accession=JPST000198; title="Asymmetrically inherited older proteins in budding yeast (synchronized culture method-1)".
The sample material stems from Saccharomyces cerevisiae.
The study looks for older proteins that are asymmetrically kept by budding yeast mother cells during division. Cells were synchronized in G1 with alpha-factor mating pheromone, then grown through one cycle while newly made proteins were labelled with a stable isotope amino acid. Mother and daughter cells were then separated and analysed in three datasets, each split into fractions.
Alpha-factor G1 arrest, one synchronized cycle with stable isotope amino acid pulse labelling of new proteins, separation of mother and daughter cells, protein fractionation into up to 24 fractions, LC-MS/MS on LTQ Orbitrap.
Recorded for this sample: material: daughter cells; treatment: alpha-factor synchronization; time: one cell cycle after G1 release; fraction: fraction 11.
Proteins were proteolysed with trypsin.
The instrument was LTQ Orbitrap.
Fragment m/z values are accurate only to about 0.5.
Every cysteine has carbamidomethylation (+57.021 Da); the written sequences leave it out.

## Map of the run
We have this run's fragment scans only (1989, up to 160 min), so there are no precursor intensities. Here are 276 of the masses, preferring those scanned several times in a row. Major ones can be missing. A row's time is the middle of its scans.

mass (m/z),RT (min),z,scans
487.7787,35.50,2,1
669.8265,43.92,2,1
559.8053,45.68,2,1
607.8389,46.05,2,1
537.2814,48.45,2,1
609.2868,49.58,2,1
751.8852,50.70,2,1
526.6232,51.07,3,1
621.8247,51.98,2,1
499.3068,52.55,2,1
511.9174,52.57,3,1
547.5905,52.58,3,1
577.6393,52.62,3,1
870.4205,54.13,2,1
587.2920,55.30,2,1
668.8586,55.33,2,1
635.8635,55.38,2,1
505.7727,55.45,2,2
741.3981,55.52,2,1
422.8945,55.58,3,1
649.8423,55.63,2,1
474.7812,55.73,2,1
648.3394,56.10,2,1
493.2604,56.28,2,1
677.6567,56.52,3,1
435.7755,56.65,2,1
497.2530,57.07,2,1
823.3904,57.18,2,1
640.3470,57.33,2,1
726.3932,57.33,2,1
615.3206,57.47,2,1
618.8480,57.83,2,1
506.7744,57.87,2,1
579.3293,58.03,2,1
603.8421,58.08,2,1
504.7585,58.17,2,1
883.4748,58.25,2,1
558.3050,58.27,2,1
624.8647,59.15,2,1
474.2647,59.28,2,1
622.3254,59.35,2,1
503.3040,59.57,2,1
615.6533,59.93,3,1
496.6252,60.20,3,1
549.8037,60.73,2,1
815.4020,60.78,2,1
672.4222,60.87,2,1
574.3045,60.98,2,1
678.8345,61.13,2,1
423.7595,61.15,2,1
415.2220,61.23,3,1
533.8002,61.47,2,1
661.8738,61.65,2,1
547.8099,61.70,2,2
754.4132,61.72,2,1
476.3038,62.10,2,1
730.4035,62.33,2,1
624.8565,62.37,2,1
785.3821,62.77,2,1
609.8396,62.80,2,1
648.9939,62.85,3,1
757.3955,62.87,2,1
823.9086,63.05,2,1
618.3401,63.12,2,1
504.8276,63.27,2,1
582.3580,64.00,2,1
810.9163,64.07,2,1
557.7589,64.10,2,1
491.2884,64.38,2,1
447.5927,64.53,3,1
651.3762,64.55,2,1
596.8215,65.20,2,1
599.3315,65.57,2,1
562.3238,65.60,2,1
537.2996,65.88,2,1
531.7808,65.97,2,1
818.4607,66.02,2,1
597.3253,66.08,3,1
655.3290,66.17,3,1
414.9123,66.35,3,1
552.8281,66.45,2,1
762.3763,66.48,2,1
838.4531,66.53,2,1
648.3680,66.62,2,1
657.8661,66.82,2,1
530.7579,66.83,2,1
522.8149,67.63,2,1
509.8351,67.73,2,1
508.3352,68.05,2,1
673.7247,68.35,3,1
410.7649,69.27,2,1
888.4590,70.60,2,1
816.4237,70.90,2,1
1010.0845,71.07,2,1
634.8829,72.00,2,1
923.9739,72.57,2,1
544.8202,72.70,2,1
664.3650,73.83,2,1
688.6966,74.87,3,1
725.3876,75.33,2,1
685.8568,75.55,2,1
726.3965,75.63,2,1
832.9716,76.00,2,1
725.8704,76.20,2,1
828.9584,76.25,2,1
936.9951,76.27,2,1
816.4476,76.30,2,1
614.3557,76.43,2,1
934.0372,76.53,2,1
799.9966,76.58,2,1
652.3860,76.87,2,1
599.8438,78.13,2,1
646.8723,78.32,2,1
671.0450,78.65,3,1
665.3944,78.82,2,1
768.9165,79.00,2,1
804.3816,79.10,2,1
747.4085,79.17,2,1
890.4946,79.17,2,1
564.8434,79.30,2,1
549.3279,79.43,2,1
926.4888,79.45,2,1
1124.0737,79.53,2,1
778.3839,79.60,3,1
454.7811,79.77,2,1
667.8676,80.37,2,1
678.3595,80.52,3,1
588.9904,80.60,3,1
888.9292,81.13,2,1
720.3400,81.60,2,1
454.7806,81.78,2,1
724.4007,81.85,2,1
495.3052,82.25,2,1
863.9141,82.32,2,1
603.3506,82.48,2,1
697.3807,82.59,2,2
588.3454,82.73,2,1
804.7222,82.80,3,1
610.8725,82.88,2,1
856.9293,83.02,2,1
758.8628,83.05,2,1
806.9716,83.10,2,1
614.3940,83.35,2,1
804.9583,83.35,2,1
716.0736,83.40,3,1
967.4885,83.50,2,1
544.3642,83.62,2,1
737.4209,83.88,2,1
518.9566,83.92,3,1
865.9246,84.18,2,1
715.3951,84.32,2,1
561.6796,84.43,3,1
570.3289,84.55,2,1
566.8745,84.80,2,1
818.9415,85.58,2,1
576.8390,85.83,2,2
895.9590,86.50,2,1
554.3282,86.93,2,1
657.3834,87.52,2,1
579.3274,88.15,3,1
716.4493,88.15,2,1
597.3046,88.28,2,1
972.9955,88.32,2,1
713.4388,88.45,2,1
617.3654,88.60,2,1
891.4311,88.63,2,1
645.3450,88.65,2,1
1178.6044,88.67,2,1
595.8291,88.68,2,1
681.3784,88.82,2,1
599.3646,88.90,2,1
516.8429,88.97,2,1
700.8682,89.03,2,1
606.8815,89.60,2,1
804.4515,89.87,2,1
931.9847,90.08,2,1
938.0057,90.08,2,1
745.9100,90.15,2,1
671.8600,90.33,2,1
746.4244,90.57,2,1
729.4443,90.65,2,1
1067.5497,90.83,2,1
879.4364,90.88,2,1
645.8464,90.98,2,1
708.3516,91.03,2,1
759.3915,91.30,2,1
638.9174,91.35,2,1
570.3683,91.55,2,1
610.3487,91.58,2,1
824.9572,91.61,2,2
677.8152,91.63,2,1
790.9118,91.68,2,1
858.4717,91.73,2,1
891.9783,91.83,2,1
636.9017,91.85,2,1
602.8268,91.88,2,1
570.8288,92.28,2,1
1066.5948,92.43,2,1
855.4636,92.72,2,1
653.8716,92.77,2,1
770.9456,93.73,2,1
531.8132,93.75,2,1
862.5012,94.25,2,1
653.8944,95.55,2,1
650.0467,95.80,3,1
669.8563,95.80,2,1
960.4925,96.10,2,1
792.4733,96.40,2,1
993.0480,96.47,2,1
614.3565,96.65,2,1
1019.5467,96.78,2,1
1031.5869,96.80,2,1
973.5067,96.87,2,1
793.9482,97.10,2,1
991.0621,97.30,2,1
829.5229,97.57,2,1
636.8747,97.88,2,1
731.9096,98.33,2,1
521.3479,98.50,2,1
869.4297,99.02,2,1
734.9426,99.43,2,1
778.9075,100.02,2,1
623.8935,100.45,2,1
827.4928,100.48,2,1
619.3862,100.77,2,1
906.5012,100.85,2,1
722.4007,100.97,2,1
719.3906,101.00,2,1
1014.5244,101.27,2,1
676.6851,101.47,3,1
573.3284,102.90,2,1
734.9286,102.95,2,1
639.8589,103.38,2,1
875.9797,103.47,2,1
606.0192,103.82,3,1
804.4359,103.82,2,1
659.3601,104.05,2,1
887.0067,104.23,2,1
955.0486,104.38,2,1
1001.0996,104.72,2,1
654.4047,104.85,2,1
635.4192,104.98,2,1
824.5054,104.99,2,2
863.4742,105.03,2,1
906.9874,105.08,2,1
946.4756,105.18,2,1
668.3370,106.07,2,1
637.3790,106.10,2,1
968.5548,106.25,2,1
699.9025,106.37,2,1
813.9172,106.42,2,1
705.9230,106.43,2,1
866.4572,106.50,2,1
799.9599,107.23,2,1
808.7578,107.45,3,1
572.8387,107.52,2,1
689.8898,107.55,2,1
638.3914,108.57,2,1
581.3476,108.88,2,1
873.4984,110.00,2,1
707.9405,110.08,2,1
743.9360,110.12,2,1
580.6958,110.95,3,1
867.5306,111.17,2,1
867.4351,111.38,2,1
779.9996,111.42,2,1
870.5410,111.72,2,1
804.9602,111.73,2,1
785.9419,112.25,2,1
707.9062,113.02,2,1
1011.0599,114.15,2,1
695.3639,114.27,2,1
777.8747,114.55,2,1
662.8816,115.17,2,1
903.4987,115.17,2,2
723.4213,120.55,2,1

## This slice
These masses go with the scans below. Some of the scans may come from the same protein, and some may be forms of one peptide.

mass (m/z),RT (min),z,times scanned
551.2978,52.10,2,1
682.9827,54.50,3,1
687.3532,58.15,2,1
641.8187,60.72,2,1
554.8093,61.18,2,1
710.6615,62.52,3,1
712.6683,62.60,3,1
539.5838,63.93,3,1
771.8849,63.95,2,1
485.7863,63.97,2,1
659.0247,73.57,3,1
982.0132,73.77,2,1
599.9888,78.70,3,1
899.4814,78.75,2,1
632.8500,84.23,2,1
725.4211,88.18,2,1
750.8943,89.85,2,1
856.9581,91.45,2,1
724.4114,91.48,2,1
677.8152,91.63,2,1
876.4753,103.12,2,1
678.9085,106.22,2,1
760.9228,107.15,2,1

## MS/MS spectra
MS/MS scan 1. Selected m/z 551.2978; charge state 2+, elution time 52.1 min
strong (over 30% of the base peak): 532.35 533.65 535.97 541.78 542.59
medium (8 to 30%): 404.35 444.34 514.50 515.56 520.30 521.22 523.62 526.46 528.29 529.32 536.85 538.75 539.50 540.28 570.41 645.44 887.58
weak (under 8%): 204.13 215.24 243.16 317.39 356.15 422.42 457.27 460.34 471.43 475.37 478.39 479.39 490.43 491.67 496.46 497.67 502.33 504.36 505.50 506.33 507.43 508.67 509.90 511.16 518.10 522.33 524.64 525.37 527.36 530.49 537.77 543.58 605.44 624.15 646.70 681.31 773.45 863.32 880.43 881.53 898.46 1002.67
Ranking:
#1 VDNQIGASIGK (99%)
Peak identities: 204.13 [y2+] | 317.39 [y3+] | 404.35 [y4+] | 475.37 [y5+] | 532.35 [y6+] | 645.44 [y7+] | 773.45 [y8+] | 887.58 [y9+] | 444.34 [y9++] | 1002.67 [y10+] | 215.24 [b2+] | 457.27 [b4+] | 570.41 [b5+] | 898.46 [b9+] | 681.31 [b7-NH3+] | 880.43 [b9-H2O+] | 542.59 [prec-H2O++]

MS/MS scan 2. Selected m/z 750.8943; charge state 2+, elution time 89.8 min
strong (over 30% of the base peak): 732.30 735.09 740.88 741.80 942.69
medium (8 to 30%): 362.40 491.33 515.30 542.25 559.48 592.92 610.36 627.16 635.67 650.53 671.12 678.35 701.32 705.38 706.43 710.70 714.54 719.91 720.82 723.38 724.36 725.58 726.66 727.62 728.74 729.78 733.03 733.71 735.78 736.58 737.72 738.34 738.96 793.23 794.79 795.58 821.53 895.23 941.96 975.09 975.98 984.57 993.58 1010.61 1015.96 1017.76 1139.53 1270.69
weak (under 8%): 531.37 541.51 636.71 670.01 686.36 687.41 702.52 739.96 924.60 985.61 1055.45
Ranking:
#1 VMTNIFANLENTK[Label:13C(6)] (99%)
Peak identities: 610.36 [y5+] | 724.36 [y6+] | 795.58 [y7+] | 942.69 [y8+] | 1270.69 [y11+] | 559.48 [b5+] | 706.43 [b6+] | 924.60 [y8-H2O+] | 541.51 [b5-H2O+] | 542.25 [b5-NH3+] | 531.37 [a5+] | 741.80 [prec-H2O++]

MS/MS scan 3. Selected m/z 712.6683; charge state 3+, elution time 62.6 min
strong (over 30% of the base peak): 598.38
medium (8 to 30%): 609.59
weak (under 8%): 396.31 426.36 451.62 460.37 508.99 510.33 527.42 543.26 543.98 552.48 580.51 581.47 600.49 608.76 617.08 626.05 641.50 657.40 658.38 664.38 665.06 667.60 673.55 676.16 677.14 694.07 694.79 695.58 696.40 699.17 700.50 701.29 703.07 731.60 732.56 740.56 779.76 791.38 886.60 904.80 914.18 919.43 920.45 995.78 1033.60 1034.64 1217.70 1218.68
Ranking:
#1 HGHNETDQPSFTQPLMYK[Label:13C(6)] (85%)
Peak identities: 657.40 [y5+] | 886.60 [y7+] | 1217.70 [y10+] | 609.59 [y10++] | 791.38 [b7+] | 396.31 [b7++] | 919.43 [b8+] | 460.37 [b8++] | 740.56 [b13++] | 920.45 [b8+ isotope] | 1218.68 [y10+ isotope]

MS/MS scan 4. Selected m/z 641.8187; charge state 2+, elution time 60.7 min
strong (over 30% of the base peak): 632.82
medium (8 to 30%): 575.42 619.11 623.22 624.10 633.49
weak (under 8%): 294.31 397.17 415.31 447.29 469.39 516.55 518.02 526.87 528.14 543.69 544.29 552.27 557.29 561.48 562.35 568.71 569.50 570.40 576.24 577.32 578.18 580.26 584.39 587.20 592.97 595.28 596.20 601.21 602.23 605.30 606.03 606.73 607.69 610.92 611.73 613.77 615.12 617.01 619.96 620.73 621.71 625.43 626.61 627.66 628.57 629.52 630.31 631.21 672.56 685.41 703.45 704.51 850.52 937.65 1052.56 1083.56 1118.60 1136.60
Ranking:
#1 ETDSFKPPSFK (99%)
Peak identities: 575.42 [y5+] | 703.45 [y6+] | 850.52 [y7+] | 937.65 [y8+] | 469.39 [y8++] | 1052.56 [y9+] | 526.87 [y9++] | 577.32 [y10++] | 580.26 [b5+] | 557.29 [y5-H2O+] | 685.41 [y6-H2O+] | 562.35 [b5-H2O+] | 632.82 [prec-H2O++] | 576.24 [y5+ isotope] | 704.51 [y6+ isotope]

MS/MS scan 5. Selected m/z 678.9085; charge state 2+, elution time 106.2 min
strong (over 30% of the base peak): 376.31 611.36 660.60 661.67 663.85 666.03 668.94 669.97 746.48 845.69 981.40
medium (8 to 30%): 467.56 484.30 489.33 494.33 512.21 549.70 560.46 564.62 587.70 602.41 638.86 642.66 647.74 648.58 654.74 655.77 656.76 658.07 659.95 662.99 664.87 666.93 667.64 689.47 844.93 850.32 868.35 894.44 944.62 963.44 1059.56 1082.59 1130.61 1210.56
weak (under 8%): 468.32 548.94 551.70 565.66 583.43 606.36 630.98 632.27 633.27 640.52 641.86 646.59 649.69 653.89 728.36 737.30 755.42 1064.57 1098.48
Ranking:
#1 LLADVVGSILTQK (99%)
Peak identities: 376.31 [y3+] | 489.33 [y4+] | 602.41 [y5+] | 689.47 [y6+] | 746.48 [y7+] | 845.69 [y8+] | 944.62 [y9+] | 1059.56 [y10+] | 1130.61 [y11+] | 512.21 [b5+] | 611.36 [b6+] | 755.42 [b8+] | 868.35 [b9+] | 981.40 [b10+] | 1082.59 [b11+] | 1210.56 [b12+] | 728.36 [y7-H2O+] | 494.33 [b5-H2O+] | 737.30 [b8-H2O+] | 963.44 [b10-H2O+] | 1064.57 [b11-H2O+] | 484.30 [a5+] | 583.43 [a6+] | 640.52 [a7+] | 669.97 [prec-H2O++]

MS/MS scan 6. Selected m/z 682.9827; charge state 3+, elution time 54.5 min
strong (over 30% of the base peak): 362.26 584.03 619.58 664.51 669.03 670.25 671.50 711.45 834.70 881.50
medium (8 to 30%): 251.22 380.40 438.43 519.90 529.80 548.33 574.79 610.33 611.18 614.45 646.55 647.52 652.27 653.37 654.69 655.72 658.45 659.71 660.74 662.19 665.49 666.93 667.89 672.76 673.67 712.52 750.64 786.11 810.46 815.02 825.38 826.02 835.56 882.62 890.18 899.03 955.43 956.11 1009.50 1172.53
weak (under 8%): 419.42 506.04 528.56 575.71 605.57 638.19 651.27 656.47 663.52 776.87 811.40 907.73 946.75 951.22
Ranking:
#1 HLEPHTCYQAVYENASK (99%)
Peak identities: 419.42 [y4+] | 548.33 [y5+] | 711.45 [y6+] | 810.46 [y7+] | 881.50 [y8+] | 1009.50 [y9+] | 1172.53 [y10+] | 666.93 [y11++] | 786.11 [y13++] | 834.70 [y14++] | 955.43 [y16++] | 251.22 [b2+] | 380.40 [b3+] | 614.45 [b5+] | 438.43 [b7++] | 519.90 [b8++] | 584.03 [b9++] | 619.58 [b10++] | 669.03 [b11++] | 750.64 [b12++] | 815.02 [b13++] | 907.73 [b15++] | 605.57 [b15+++] | 951.22 [b16++] | 776.87 [y13-H2O++] | 946.75 [y16-H2O++] | 362.26 [b3-H2O+] | 574.79 [b9-H2O++] | 610.33 [b10-H2O++] | 712.52 [y6+ isotope] | 811.40 [y7+ isotope] | 882.62 [y8+ isotope]

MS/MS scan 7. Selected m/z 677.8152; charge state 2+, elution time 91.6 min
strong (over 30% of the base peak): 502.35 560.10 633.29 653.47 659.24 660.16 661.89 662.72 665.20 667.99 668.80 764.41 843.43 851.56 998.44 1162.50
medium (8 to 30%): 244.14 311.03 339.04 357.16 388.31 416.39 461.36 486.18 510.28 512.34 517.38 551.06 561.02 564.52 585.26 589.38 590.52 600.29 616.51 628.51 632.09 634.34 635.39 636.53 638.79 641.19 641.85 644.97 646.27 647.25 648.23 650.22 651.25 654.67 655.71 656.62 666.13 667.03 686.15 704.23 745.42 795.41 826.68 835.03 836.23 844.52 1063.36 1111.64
Ranking:
#1 ENIFSMMNNVR (99%)
Peak identities: 388.31 [y3+] | 502.35 [y4+] | 633.29 [y5+] | 764.41 [y6+] | 851.56 [y7+] | 998.44 [y8+] | 1111.64 [y9+] | 244.14 [b2+] | 357.16 [b3+] | 486.18 [b4-H2O+] | 1162.50 [b10-H2O+] | 634.34 [y5+ isotope]

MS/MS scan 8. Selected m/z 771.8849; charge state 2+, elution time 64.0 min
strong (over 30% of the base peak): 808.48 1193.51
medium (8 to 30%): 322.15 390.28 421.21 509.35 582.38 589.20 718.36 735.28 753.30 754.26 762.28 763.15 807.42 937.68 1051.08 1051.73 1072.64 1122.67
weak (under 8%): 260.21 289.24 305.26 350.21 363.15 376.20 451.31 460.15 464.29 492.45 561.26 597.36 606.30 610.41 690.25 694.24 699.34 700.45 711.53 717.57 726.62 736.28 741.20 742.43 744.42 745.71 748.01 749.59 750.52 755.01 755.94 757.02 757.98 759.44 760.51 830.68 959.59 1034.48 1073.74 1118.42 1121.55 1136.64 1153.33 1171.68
Ranking:
#1 WYAANEPTTLTNR[Label:13C(6)] (99%)
Peak identities: 509.35 [y4+] | 610.41 [y5+] | 711.53 [y6+] | 808.48 [y7+] | 937.68 [y8+] | 1051.73 [y9+] | 1122.67 [y10+] | 1193.51 [y11+] | 597.36 [y11++] | 350.21 [b2+] | 421.21 [b3+] | 606.30 [b5+] | 735.28 [b6+] | 589.20 [b5-NH3+] | 718.36 [b6-NH3+] | 322.15 [a2+] | 464.29 [a4+] | 736.28 [b6+ isotope]

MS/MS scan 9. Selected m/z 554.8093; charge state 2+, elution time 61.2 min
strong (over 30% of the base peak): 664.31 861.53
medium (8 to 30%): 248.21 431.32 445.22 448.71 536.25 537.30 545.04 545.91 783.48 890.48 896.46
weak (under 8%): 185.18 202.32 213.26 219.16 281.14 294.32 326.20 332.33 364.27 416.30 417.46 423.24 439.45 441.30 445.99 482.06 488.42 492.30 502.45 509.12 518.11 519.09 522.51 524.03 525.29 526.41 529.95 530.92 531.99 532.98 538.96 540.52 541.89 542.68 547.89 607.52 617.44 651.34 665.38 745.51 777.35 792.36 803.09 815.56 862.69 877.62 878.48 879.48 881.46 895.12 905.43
Ranking:
#1 IVILGDGACGK[Label:13C(6)] (20%)
#2 LVIIGDGACGK[Label:13C(6)] (20%)
Mass alone cannot separate the I and L versions.
Peak identities under the best match: 441.30 [y4+] | 783.48 [y8+] | 896.46 [y9+] | 448.71 [y9++] | 213.26 [b2+] | 326.20 [b3+] | 439.45 [b4+] | 423.24 [y4-H2O+] | 878.48 [y9-H2O+] | 879.48 [y9-NH3+] | 185.18 [a2+]

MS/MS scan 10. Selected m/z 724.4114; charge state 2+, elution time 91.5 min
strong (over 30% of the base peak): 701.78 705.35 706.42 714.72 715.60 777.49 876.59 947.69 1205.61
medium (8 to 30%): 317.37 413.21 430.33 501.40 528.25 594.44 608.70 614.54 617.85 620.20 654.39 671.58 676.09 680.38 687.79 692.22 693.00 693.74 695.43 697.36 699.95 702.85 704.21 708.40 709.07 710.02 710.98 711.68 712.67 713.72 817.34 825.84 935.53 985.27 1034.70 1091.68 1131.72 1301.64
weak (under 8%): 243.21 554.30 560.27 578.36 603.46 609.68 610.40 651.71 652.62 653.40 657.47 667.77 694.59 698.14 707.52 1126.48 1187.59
Ranking:
#1 LENGSAVYLALGLK (99%)
Peak identities: 317.37 [y3+] | 430.33 [y4+] | 614.54 [y6+] | 777.49 [y7+] | 876.59 [y8+] | 947.69 [y9+] | 1034.70 [y10+] | 1091.68 [y11+] | 1205.61 [y12+] | 603.46 [y12++] | 1131.72 [b11+] | 1301.64 [b13+] | 554.30 [b6-H2O+] | 653.40 [b7-H2O+] | 654.39 [b7-NH3+] | 501.40 [y5+ or b5+]

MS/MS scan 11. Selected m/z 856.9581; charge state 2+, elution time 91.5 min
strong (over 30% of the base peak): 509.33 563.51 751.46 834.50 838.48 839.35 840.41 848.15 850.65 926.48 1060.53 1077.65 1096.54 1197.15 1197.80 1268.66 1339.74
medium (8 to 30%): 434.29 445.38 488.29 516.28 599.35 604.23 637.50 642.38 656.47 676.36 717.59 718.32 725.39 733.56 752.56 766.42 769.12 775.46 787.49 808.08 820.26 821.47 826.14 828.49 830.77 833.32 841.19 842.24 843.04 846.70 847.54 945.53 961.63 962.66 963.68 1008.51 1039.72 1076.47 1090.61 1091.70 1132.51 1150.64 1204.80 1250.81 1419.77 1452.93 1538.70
Ranking:
#1 YPLAATGLSYISTVEK (99%)
Peak identities: 563.51 [y5+] | 676.36 [y6+] | 839.35 [y7+] | 926.48 [y8+] | 1039.72 [y9+] | 1096.54 [y10+] | 1197.80 [y11+] | 1268.66 [y12+] | 1339.74 [y13+] | 1452.93 [y14+] | 775.46 [y15++] | 445.38 [b4+] | 516.28 [b5+] | 787.49 [b8+] | 1150.64 [b11+] | 656.47 [b7-H2O+] | 1132.51 [b11-H2O+] | 1419.77 [b14-H2O+] | 488.29 [a5+] | 599.35 [b6-H2O+ or y11++] | 848.15 [prec-H2O++] | 840.41 [y7+ isotope]

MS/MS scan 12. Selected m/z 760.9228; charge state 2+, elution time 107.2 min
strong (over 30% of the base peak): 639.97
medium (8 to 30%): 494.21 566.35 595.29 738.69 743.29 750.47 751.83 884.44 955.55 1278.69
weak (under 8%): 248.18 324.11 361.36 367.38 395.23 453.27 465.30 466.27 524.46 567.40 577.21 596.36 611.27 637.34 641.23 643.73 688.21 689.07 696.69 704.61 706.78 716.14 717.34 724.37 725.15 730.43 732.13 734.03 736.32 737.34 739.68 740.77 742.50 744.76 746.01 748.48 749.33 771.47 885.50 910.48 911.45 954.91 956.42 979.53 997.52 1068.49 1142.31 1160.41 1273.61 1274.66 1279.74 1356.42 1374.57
Ranking:
#1 IEPLIAICSYITK (99%)
Peak identities: 248.18 [y2+] | 361.36 [y3+] | 524.46 [y4+] | 611.27 [y5+] | 771.47 [y6+] | 884.44 [y7+] | 955.55 [y8+] | 1068.49 [y9+] | 1278.69 [y11+] | 639.97 [y11++] | 566.35 [b5+] | 637.34 [b6+] | 750.47 [b7+] | 910.48 [b8+] | 997.52 [b9+] | 1273.61 [b11+] | 1374.57 [b12+] | 751.83 [prec-H2O++] | 567.40 [b5+ isotope] | 885.50 [y7+ isotope] | 911.45 [b8+ isotope] | 956.42 [y8+ isotope] | 1274.66 [b11+ isotope] | 1279.74 [y11+ isotope]

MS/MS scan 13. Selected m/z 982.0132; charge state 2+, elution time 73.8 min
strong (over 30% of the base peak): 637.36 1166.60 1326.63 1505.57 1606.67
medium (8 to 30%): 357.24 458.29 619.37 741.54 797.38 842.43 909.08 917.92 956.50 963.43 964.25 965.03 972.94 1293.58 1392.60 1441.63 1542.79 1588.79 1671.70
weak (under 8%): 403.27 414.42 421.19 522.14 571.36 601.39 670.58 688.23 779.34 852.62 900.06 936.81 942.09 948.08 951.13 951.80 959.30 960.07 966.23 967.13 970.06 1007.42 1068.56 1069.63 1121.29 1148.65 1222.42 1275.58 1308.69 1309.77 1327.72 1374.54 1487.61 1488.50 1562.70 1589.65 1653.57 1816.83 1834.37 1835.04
Ranking:
#1 KYETDCPLNTAVITPLK (99%)
Peak identities: 357.24 [y3+] | 458.29 [y4+] | 571.36 [y5+] | 670.58 [y6+] | 741.54 [y7+] | 842.43 [y8+] | 956.50 [y9+] | 1166.60 [y11+] | 1326.63 [y12+] | 1441.63 [y13+] | 1542.79 [y14+] | 1671.70 [y15+] | 1835.04 [y16+] | 917.92 [y16++] | 421.19 [b3+] | 522.14 [b4+] | 637.36 [b5+] | 797.38 [b6+] | 1007.42 [b8+] | 1121.29 [b9+] | 1222.42 [b10+] | 1293.58 [b11+] | 1392.60 [b12+] | 1505.57 [b13+] | 1606.67 [b14+] | 1148.65 [y11-H2O+] | 1308.69 [y12-H2O+] | 1309.77 [y12-NH3+] | 403.27 [b3-H2O+] | 619.37 [b5-H2O+] | 779.34 [b6-H2O+] | 1275.58 [b11-H2O+] | 1374.54 [b12-H2O+] | 1487.61 [b13-H2O+] | 1588.79 [b14-H2O+] | 909.08 [b16++ or y16-H2O++] | 972.94 [prec-H2O++] | 1327.72 [y12+ isotope]

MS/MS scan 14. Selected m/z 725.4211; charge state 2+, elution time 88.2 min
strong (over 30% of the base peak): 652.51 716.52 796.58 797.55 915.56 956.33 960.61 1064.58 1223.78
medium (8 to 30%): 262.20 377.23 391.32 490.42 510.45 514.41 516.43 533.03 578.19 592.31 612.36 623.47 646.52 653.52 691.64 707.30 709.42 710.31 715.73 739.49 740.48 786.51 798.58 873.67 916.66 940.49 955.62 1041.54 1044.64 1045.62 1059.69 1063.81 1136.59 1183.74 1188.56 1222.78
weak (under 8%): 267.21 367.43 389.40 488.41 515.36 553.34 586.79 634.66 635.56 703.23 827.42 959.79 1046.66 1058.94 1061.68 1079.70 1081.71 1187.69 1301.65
Ranking: no confident match

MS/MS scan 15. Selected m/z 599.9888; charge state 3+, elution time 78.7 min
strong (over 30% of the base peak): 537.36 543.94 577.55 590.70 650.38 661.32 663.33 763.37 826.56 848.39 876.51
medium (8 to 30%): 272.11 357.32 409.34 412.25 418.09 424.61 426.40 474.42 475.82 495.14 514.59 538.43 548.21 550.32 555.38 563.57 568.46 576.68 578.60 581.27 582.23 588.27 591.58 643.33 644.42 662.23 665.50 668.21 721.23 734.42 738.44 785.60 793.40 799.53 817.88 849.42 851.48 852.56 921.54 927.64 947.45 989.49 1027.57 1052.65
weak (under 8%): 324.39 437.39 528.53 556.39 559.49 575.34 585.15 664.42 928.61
Ranking:
#1 DLKPGNLLVNADCQLK (99%)
Peak identities: 548.21 [y4+] | 663.33 [y5+] | 734.42 [y6+] | 848.39 [y7+] | 947.45 [y8+] | 474.42 [y8++] | 644.42 [y11++] | 785.60 [y14++] | 357.32 [b3+] | 738.44 [b7+] | 851.48 [b8+] | 426.40 [b8++] | 475.82 [b9++] | 568.46 [b11++] | 826.56 [b15++] | 559.49 [b11-H2O++] | 664.42 [y5+ isotope] | 849.42 [y7+ isotope] | 852.56 [b8+ isotope]

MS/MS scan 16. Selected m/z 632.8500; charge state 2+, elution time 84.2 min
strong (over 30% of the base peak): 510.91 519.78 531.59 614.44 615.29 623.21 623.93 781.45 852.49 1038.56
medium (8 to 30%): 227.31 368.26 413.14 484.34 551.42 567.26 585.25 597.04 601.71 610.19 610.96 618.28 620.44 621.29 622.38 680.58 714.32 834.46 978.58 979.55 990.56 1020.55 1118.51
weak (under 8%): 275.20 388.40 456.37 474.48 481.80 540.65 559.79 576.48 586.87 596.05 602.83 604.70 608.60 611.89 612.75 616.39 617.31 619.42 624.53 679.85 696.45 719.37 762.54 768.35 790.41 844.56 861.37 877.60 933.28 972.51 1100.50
Ranking:
#1 LLWATEYIQK (99%)
Peak identities: 275.20 [y2+] | 388.40 [y3+] | 551.42 [y4+] | 680.58 [y5+] | 781.45 [y6+] | 852.49 [y7+] | 1038.56 [y8+] | 519.78 [y8++] | 576.48 [y9++] | 227.31 [b2+] | 484.34 [b4+] | 585.25 [b5+] | 714.32 [b6+] | 877.60 [b7+] | 990.56 [b8+] | 1118.51 [b9+] | 834.46 [y7-H2O+] | 1020.55 [y8-H2O+] | 510.91 [y8-H2O++] | 696.45 [b6-H2O+] | 972.51 [b8-H2O+] | 456.37 [a4+] | 623.93 [prec-H2O++]

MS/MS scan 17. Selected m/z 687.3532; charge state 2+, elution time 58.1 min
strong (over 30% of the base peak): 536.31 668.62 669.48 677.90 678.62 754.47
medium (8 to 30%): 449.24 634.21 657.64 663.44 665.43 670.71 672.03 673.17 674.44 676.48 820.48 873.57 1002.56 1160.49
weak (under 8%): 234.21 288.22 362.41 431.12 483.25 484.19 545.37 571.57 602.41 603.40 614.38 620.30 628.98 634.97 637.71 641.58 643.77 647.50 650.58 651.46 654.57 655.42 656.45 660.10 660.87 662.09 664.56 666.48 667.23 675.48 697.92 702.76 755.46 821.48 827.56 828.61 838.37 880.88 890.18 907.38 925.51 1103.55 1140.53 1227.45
Ranking:
#1 VNGTELAFSSQSK[Label:13C(6)] (95%)
Peak identities: 873.57 [y8+] | 1002.56 [y9+] | 1103.55 [y10+] | 1160.49 [y11+] | 614.38 [b6+] | 483.25 [b5-H2O+] | 484.19 [b5-NH3+] | 667.23 [b7-H2O+] | 678.62 [prec-H2O++]

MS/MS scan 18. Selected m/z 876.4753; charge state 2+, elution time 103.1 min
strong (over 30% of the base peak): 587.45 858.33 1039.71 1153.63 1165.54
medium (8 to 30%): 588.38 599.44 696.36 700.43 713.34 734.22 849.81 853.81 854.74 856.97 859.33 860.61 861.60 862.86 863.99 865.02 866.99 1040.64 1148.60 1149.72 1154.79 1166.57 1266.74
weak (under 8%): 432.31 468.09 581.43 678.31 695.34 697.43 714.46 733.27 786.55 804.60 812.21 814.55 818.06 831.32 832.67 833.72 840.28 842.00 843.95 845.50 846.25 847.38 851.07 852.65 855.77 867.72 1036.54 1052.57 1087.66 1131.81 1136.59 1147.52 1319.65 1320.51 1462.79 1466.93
Ranking:
#1 VWSLINPQNLPSIDR (99%)
Peak identities: 587.45 [y5+] | 700.43 [y6+] | 814.55 [y7+] | 1039.71 [y9+] | 1153.63 [y10+] | 1266.74 [y11+] | 1466.93 [y13+] | 734.22 [y13++] | 599.44 [b5+] | 713.34 [b6+] | 1052.57 [b9+] | 1165.54 [b10+] | 1462.79 [b13+] | 1136.59 [y10-NH3+] | 581.43 [b5-H2O+] | 695.34 [b6-H2O+] | 696.36 [b6-NH3+] | 1147.52 [b10-H2O+] | 1148.60 [b10-NH3+] | 867.72 [prec-H2O++] | 588.38 [y5+ isotope] | 697.43 [b6-NH3+ isotope] | 714.46 [b6+ isotope] | 1040.64 [y9+ isotope] | 1149.72 [b10-NH3+ isotope] | 1154.79 [y10+ isotope] | 1166.57 [b10+ isotope]

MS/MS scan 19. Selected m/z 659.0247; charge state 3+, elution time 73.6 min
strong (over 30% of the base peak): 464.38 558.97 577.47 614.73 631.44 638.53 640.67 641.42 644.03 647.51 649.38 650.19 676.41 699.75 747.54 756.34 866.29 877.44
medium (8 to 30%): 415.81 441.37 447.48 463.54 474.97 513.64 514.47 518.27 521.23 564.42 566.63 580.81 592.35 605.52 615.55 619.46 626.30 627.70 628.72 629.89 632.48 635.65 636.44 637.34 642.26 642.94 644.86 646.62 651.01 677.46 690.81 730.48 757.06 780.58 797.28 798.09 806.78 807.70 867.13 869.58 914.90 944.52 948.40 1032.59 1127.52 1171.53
Ranking:
#1 K[Label:13C(6)]YETDCPLNTAVITPLK[Label:13C(6)] (90%)
Peak identities: 464.38 [y4+] | 577.47 [y5+] | 676.41 [y6+] | 747.54 [y7+] | 1127.52 [b9+] | 564.42 [b9++] | 614.73 [b10++] | 650.19 [b11++] | 699.75 [b12++] | 756.34 [b13++] | 730.48 [y7-NH3+] | 626.30 [b5-NH3+] | 677.46 [y6+ isotope]

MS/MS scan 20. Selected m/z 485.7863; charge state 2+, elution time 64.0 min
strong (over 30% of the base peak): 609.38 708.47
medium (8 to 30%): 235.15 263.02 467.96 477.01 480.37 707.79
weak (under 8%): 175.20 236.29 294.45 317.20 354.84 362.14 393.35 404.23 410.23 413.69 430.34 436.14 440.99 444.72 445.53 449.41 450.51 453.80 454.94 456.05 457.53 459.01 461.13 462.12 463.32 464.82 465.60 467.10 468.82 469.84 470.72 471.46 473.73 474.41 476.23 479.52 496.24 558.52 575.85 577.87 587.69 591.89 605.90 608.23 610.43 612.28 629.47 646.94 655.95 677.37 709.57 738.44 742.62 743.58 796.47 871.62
Ranking:
#1 VYVESVLR[Label:13C(6)] (99%)
Peak identities: 393.35 [y3+] | 480.37 [y4+] | 609.38 [y5+] | 708.47 [y6+] | 871.62 [y7+] | 263.02 [b2+] | 362.14 [b3+] | 235.15 [a2+] | 477.01 [prec-H2O++] | 610.43 [y5+ isotope] | 709.57 [y6+ isotope]

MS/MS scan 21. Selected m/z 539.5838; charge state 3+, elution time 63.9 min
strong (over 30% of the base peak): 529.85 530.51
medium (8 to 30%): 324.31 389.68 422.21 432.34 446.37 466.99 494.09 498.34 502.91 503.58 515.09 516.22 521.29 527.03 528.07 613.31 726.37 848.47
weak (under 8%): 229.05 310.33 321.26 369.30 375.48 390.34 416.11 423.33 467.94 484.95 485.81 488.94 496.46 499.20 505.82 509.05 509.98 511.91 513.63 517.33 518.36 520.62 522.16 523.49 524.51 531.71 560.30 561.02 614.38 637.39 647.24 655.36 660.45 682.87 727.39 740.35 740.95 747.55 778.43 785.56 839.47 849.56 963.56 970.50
Ranking:
#1 HDWAHMIIDEGHR (99%)
Peak identities: 369.30 [y3+] | 498.34 [y4+] | 613.31 [y5+] | 726.37 [y6+] | 839.47 [y7+] | 970.50 [y8+] | 485.81 [y8++] | 682.87 [y11++] | 740.35 [y12++] | 647.24 [b5+] | 778.43 [b6+] | 389.68 [b6++] | 446.37 [b7++] | 502.91 [b8++] | 560.30 [b9++] | 324.31 [b5++ or y8+++] | 494.09 [y12+++ or b8-H2O++] | 499.20 [y4+ isotope] | 614.38 [y5+ isotope] | 727.39 [y6+ isotope]

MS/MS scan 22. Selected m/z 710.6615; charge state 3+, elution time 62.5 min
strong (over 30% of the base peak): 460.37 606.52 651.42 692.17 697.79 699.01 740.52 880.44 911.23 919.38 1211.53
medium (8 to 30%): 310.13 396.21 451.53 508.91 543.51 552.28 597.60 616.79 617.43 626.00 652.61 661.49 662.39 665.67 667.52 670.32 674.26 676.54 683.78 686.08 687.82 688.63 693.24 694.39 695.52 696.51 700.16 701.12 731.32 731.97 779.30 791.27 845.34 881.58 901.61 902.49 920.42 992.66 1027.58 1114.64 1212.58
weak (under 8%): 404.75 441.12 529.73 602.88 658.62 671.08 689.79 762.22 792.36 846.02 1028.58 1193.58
Compared with scan 3, this peptide measures about 6.02 Da lighter. Shared peaks include scan 3's b7+, b7++, b8+, b8++ and b13++. Shifted by that mass, divided by the ion's charge: scan 3's y5+ to 651.42, y7+ to 880.44, y10+ to 1211.53, y10++ to 606.52.
Ranking:
#1 HGHNETDQPSFTQPLMYK (99%)
Peak identities: 310.13 [y2+] | 441.12 [y3+] | 651.42 [y5+] | 779.30 [y6+] | 880.44 [y7+] | 1027.58 [y8+] | 1114.64 [y9+] | 1211.53 [y10+] | 606.52 [y10++] | 670.32 [y11++] | 791.27 [b7+] | 396.21 [b7++] | 919.38 [b8+] | 460.37 [b8++] | 508.91 [b9++] | 552.28 [b10++] | 626.00 [b11++] | 676.54 [b12++] | 740.52 [b13++] | 845.34 [b15++] | 911.23 [b16++] | 992.66 [b17++] | 1193.58 [y10-H2O+] | 616.79 [b11-H2O++] | 667.52 [b12-H2O++] | 731.32 [b13-H2O++] | 652.61 [y5+ isotope] | 792.36 [b7+ isotope] | 881.58 [y7+ isotope] | 920.42 [b8+ isotope] | 1028.58 [y8+ isotope] | 1212.58 [y10+ isotope]

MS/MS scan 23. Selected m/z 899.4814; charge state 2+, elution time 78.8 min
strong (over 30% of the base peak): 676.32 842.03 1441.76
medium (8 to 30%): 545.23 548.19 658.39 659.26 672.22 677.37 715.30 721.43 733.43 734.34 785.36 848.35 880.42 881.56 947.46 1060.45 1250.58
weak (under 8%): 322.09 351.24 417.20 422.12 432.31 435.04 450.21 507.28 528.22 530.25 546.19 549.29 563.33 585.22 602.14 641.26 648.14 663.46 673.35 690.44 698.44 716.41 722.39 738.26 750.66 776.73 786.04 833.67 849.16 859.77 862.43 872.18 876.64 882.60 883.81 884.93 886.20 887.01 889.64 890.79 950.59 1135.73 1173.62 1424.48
The same neutral mass as scan 15, at another charge and at about the same time. The peaks in common include that scan's b7+, y4+, y6+, y7+, y8+ and y14++.
Ranking:
#1 DLKPGNLLVNADCQLK (99%)
Peak identities: 548.19 [y4+] | 734.34 [y6+] | 848.35 [y7+] | 947.46 [y8+] | 1060.45 [y9+] | 1173.62 [y10+] | 1441.76 [y13+] | 785.36 [y14++] | 842.03 [y15++] | 738.26 [b7+] | 950.59 [b9+] | 1135.73 [b11+] | 1250.58 [b12+] | 530.25 [y4-H2O+] | 721.43 [b7-NH3+ or y13++] | 549.29 [y4+ isotope] | 849.16 [y7+ isotope]

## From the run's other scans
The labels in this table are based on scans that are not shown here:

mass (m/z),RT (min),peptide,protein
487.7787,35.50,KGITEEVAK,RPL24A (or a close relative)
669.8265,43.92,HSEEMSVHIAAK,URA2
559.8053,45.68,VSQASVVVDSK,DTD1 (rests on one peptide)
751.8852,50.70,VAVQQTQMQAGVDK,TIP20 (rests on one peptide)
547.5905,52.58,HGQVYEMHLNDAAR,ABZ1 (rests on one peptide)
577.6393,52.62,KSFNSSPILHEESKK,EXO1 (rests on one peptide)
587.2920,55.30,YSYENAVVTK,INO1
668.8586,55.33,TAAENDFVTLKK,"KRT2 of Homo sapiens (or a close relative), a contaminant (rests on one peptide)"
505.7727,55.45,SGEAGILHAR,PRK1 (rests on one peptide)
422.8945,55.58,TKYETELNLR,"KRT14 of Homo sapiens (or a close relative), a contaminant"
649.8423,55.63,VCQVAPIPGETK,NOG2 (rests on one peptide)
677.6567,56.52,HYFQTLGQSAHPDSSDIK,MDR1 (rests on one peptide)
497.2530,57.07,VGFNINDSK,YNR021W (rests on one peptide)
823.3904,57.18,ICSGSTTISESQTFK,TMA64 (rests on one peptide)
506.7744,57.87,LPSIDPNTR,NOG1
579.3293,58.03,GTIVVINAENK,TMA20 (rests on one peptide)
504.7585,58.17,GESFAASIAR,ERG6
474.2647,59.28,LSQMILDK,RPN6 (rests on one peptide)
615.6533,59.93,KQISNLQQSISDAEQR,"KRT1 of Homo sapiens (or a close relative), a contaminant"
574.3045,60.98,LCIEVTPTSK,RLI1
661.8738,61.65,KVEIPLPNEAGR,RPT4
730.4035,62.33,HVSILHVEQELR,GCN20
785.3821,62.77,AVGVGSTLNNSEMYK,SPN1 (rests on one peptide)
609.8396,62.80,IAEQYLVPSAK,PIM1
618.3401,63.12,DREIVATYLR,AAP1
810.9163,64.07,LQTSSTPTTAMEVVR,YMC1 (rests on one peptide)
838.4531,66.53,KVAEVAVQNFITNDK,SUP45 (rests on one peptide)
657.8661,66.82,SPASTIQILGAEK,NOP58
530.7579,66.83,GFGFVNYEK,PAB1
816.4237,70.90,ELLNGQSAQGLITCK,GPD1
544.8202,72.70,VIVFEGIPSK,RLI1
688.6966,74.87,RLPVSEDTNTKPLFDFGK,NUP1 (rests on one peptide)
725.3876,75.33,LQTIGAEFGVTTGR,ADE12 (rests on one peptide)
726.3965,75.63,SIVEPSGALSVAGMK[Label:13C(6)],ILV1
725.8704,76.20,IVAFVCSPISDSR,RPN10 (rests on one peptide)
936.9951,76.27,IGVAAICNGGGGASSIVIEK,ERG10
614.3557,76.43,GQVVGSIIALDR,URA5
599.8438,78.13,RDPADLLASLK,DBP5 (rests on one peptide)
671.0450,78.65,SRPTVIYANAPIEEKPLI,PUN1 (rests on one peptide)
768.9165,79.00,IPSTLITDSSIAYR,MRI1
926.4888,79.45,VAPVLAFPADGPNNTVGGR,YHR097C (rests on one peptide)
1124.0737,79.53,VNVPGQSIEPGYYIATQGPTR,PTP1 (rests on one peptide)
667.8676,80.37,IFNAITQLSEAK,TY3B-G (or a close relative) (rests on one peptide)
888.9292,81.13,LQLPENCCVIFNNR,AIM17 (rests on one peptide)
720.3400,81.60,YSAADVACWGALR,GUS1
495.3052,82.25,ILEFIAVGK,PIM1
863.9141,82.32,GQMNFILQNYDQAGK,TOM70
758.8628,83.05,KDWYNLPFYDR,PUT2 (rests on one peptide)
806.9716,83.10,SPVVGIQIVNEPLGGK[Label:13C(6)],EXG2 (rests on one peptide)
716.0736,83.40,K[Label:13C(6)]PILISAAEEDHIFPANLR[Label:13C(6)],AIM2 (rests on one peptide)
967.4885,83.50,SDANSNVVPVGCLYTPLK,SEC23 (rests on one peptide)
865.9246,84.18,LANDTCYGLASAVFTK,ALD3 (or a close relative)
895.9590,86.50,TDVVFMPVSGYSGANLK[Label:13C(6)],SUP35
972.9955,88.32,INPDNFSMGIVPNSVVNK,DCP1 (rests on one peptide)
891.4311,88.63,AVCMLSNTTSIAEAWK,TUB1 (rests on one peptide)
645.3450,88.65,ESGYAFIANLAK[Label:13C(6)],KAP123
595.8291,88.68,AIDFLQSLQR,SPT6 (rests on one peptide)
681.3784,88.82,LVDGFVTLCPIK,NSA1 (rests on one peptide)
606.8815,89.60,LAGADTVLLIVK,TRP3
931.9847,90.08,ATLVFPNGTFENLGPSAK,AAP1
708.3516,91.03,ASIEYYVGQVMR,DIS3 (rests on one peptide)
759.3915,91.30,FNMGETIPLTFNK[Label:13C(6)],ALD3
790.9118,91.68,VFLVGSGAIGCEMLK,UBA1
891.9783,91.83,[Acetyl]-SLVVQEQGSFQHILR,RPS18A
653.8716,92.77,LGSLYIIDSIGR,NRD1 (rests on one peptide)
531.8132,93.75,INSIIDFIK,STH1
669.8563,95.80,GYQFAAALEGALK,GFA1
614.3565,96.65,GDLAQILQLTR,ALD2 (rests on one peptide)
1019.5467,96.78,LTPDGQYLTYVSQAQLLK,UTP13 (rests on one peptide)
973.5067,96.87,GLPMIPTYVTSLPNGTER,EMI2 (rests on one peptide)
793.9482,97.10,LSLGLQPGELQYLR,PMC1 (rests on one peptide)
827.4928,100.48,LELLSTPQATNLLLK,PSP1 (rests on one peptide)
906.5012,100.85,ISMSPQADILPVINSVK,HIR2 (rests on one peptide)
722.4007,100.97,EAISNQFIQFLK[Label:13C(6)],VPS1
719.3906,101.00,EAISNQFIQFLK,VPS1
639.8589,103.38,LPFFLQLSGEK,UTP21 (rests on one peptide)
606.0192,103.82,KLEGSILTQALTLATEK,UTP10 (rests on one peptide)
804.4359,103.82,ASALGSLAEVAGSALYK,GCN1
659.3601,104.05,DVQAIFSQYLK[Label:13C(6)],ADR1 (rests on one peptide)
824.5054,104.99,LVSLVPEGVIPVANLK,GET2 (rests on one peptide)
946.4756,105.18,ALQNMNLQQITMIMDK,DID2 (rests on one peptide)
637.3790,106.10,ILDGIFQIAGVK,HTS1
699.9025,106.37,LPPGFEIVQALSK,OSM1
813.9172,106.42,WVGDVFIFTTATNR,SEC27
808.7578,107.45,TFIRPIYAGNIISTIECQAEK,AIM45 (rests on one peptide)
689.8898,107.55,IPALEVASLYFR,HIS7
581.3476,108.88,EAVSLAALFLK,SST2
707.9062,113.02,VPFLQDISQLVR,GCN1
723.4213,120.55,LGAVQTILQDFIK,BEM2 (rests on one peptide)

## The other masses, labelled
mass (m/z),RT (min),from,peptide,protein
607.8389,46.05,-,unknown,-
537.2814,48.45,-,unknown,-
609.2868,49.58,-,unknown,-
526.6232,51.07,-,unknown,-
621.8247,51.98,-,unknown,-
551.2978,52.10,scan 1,VDNQIGASIGK,VMA5
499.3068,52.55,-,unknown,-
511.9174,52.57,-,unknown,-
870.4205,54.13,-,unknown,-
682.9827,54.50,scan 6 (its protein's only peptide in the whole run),HLEPHTCYQAVYENASK,PSD1 (rests on one peptide)
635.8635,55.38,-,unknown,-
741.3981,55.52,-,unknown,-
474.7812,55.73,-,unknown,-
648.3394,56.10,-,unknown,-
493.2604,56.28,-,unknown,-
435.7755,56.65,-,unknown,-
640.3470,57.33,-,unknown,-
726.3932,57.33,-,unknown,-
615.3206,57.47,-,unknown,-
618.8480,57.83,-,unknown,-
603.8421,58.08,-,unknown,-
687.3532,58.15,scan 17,VNGTELAFSSQSK[Label:13C(6)],CLU1
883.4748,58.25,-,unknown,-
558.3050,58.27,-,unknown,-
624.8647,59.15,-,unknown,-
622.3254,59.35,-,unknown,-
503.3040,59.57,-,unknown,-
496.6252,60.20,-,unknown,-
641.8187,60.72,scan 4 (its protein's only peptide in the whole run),ETDSFKPPSFK,DRE2 (rests on one peptide)
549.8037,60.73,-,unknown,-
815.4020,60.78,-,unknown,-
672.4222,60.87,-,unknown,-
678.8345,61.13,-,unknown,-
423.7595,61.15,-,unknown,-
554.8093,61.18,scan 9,IVILGDGACGK[Label:13C(6)] (only a guess),"RHO3 (or a close relative), if the peptide is right"
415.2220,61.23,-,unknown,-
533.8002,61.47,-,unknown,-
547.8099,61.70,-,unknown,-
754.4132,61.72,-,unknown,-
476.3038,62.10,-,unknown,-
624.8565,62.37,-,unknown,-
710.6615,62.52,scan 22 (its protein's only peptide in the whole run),HGHNETDQPSFTQPLMYK,KGD1 (rests on one peptide)
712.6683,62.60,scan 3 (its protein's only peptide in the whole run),HGHNETDQPSFTQPLMYK[Label:13C(6)],KGD1 (rests on one peptide)
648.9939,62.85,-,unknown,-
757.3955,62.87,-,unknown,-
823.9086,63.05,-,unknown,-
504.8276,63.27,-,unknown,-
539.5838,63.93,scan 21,HDWAHMIIDEGHR,STH1
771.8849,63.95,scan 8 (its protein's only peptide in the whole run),WYAANEPTTLTNR[Label:13C(6)],MKT1 (rests on one peptide)
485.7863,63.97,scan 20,VYVESVLR[Label:13C(6)],VMA5
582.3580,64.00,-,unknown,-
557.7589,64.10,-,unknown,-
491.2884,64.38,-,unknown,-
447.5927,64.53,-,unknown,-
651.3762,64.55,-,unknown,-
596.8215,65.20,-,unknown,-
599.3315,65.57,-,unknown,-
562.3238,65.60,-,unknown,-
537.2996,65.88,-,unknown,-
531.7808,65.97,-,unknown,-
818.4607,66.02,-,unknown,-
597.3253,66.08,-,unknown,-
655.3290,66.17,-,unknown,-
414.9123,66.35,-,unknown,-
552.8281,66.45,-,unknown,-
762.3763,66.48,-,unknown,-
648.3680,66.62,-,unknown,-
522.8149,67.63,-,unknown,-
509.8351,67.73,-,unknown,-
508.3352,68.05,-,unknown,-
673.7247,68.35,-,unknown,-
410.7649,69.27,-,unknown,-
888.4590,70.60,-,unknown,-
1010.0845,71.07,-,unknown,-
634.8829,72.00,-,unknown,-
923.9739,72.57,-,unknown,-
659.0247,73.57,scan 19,K[Label:13C(6)]YETDCPLNTAVITPLK[Label:13C(6)],TIF34
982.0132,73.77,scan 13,KYETDCPLNTAVITPLK,TIF34
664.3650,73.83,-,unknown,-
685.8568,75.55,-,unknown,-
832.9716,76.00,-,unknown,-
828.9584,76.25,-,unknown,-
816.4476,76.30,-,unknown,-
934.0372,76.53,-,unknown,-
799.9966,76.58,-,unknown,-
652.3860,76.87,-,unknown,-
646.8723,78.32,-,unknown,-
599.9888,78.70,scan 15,DLKPGNLLVNADCQLK,SLT2
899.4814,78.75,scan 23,DLKPGNLLVNADCQLK,SLT2
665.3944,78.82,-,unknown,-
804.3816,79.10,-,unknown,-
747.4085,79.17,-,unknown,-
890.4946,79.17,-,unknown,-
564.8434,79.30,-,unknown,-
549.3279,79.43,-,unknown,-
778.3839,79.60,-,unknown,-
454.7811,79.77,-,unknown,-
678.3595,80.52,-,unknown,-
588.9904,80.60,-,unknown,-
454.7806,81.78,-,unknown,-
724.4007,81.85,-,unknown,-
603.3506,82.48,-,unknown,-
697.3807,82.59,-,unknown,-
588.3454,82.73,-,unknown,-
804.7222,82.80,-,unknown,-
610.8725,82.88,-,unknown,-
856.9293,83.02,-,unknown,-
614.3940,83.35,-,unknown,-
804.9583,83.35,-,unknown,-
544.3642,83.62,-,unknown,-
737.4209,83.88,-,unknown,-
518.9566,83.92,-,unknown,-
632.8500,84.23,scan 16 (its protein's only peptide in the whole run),LLWATEYIQK,TFA2 (rests on one peptide)
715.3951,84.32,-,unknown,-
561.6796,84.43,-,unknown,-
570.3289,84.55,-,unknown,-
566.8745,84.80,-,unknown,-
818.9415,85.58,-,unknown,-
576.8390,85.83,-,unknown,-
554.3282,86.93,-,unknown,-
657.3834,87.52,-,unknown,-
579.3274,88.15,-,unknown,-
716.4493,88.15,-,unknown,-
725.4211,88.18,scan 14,unknown,-
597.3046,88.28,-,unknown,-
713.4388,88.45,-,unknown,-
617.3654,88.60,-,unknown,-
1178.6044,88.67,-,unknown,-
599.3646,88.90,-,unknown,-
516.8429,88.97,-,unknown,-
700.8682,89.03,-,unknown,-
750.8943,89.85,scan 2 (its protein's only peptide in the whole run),VMTNIFANLENTK[Label:13C(6)],RPD3 (rests on one peptide)
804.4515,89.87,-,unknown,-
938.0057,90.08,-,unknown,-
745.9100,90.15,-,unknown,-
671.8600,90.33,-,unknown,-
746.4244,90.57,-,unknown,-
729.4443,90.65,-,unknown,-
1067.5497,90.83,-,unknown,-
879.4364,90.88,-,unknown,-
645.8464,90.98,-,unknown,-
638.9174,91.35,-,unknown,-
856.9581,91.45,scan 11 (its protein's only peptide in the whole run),YPLAATGLSYISTVEK,SRO7 (rests on one peptide)
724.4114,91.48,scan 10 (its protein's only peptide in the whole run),LENGSAVYLALGLK,RNA1 (rests on one peptide)
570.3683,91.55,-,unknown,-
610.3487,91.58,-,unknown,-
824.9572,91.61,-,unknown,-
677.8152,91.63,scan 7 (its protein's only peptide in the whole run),ENIFSMMNNVR,RQC1 (rests on one peptide)
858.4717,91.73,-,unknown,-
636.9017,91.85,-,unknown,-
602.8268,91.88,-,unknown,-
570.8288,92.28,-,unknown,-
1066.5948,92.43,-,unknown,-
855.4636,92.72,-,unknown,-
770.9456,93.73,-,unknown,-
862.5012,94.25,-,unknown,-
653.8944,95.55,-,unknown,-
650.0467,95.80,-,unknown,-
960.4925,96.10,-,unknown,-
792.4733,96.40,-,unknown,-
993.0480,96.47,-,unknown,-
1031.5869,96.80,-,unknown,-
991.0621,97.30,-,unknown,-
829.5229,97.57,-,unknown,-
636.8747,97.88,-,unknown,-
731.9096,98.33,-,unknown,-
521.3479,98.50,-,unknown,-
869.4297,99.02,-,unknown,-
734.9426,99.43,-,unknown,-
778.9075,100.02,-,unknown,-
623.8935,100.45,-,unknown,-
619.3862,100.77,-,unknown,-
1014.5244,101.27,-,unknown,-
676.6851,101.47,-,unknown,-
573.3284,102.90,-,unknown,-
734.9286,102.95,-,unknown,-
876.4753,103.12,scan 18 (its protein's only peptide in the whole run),VWSLINPQNLPSIDR,END3 (rests on one peptide)
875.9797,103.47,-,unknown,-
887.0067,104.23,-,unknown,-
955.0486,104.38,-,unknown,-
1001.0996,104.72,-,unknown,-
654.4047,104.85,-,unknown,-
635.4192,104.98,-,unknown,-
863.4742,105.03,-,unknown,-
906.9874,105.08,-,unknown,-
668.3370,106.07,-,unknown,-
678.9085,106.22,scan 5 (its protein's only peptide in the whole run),LLADVVGSILTQK,NMD5 (rests on one peptide)
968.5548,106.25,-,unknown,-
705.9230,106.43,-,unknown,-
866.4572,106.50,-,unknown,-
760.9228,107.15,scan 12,IEPLIAICSYITK,YNL247W
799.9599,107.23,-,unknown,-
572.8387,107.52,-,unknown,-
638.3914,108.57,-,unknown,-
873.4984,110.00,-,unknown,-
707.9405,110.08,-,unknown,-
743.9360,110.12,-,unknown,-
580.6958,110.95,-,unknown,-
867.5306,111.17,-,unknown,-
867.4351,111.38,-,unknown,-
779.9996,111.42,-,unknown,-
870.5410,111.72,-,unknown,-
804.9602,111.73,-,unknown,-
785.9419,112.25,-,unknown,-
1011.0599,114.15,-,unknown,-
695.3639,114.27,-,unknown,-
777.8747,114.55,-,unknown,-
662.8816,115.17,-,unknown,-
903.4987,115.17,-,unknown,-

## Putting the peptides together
- Scans 1 and 20: 2 peptides of V-type proton ATPase subunit C (VMA5, P31412). These scans cover residues 71-81 and 311-318 of its 392 residues.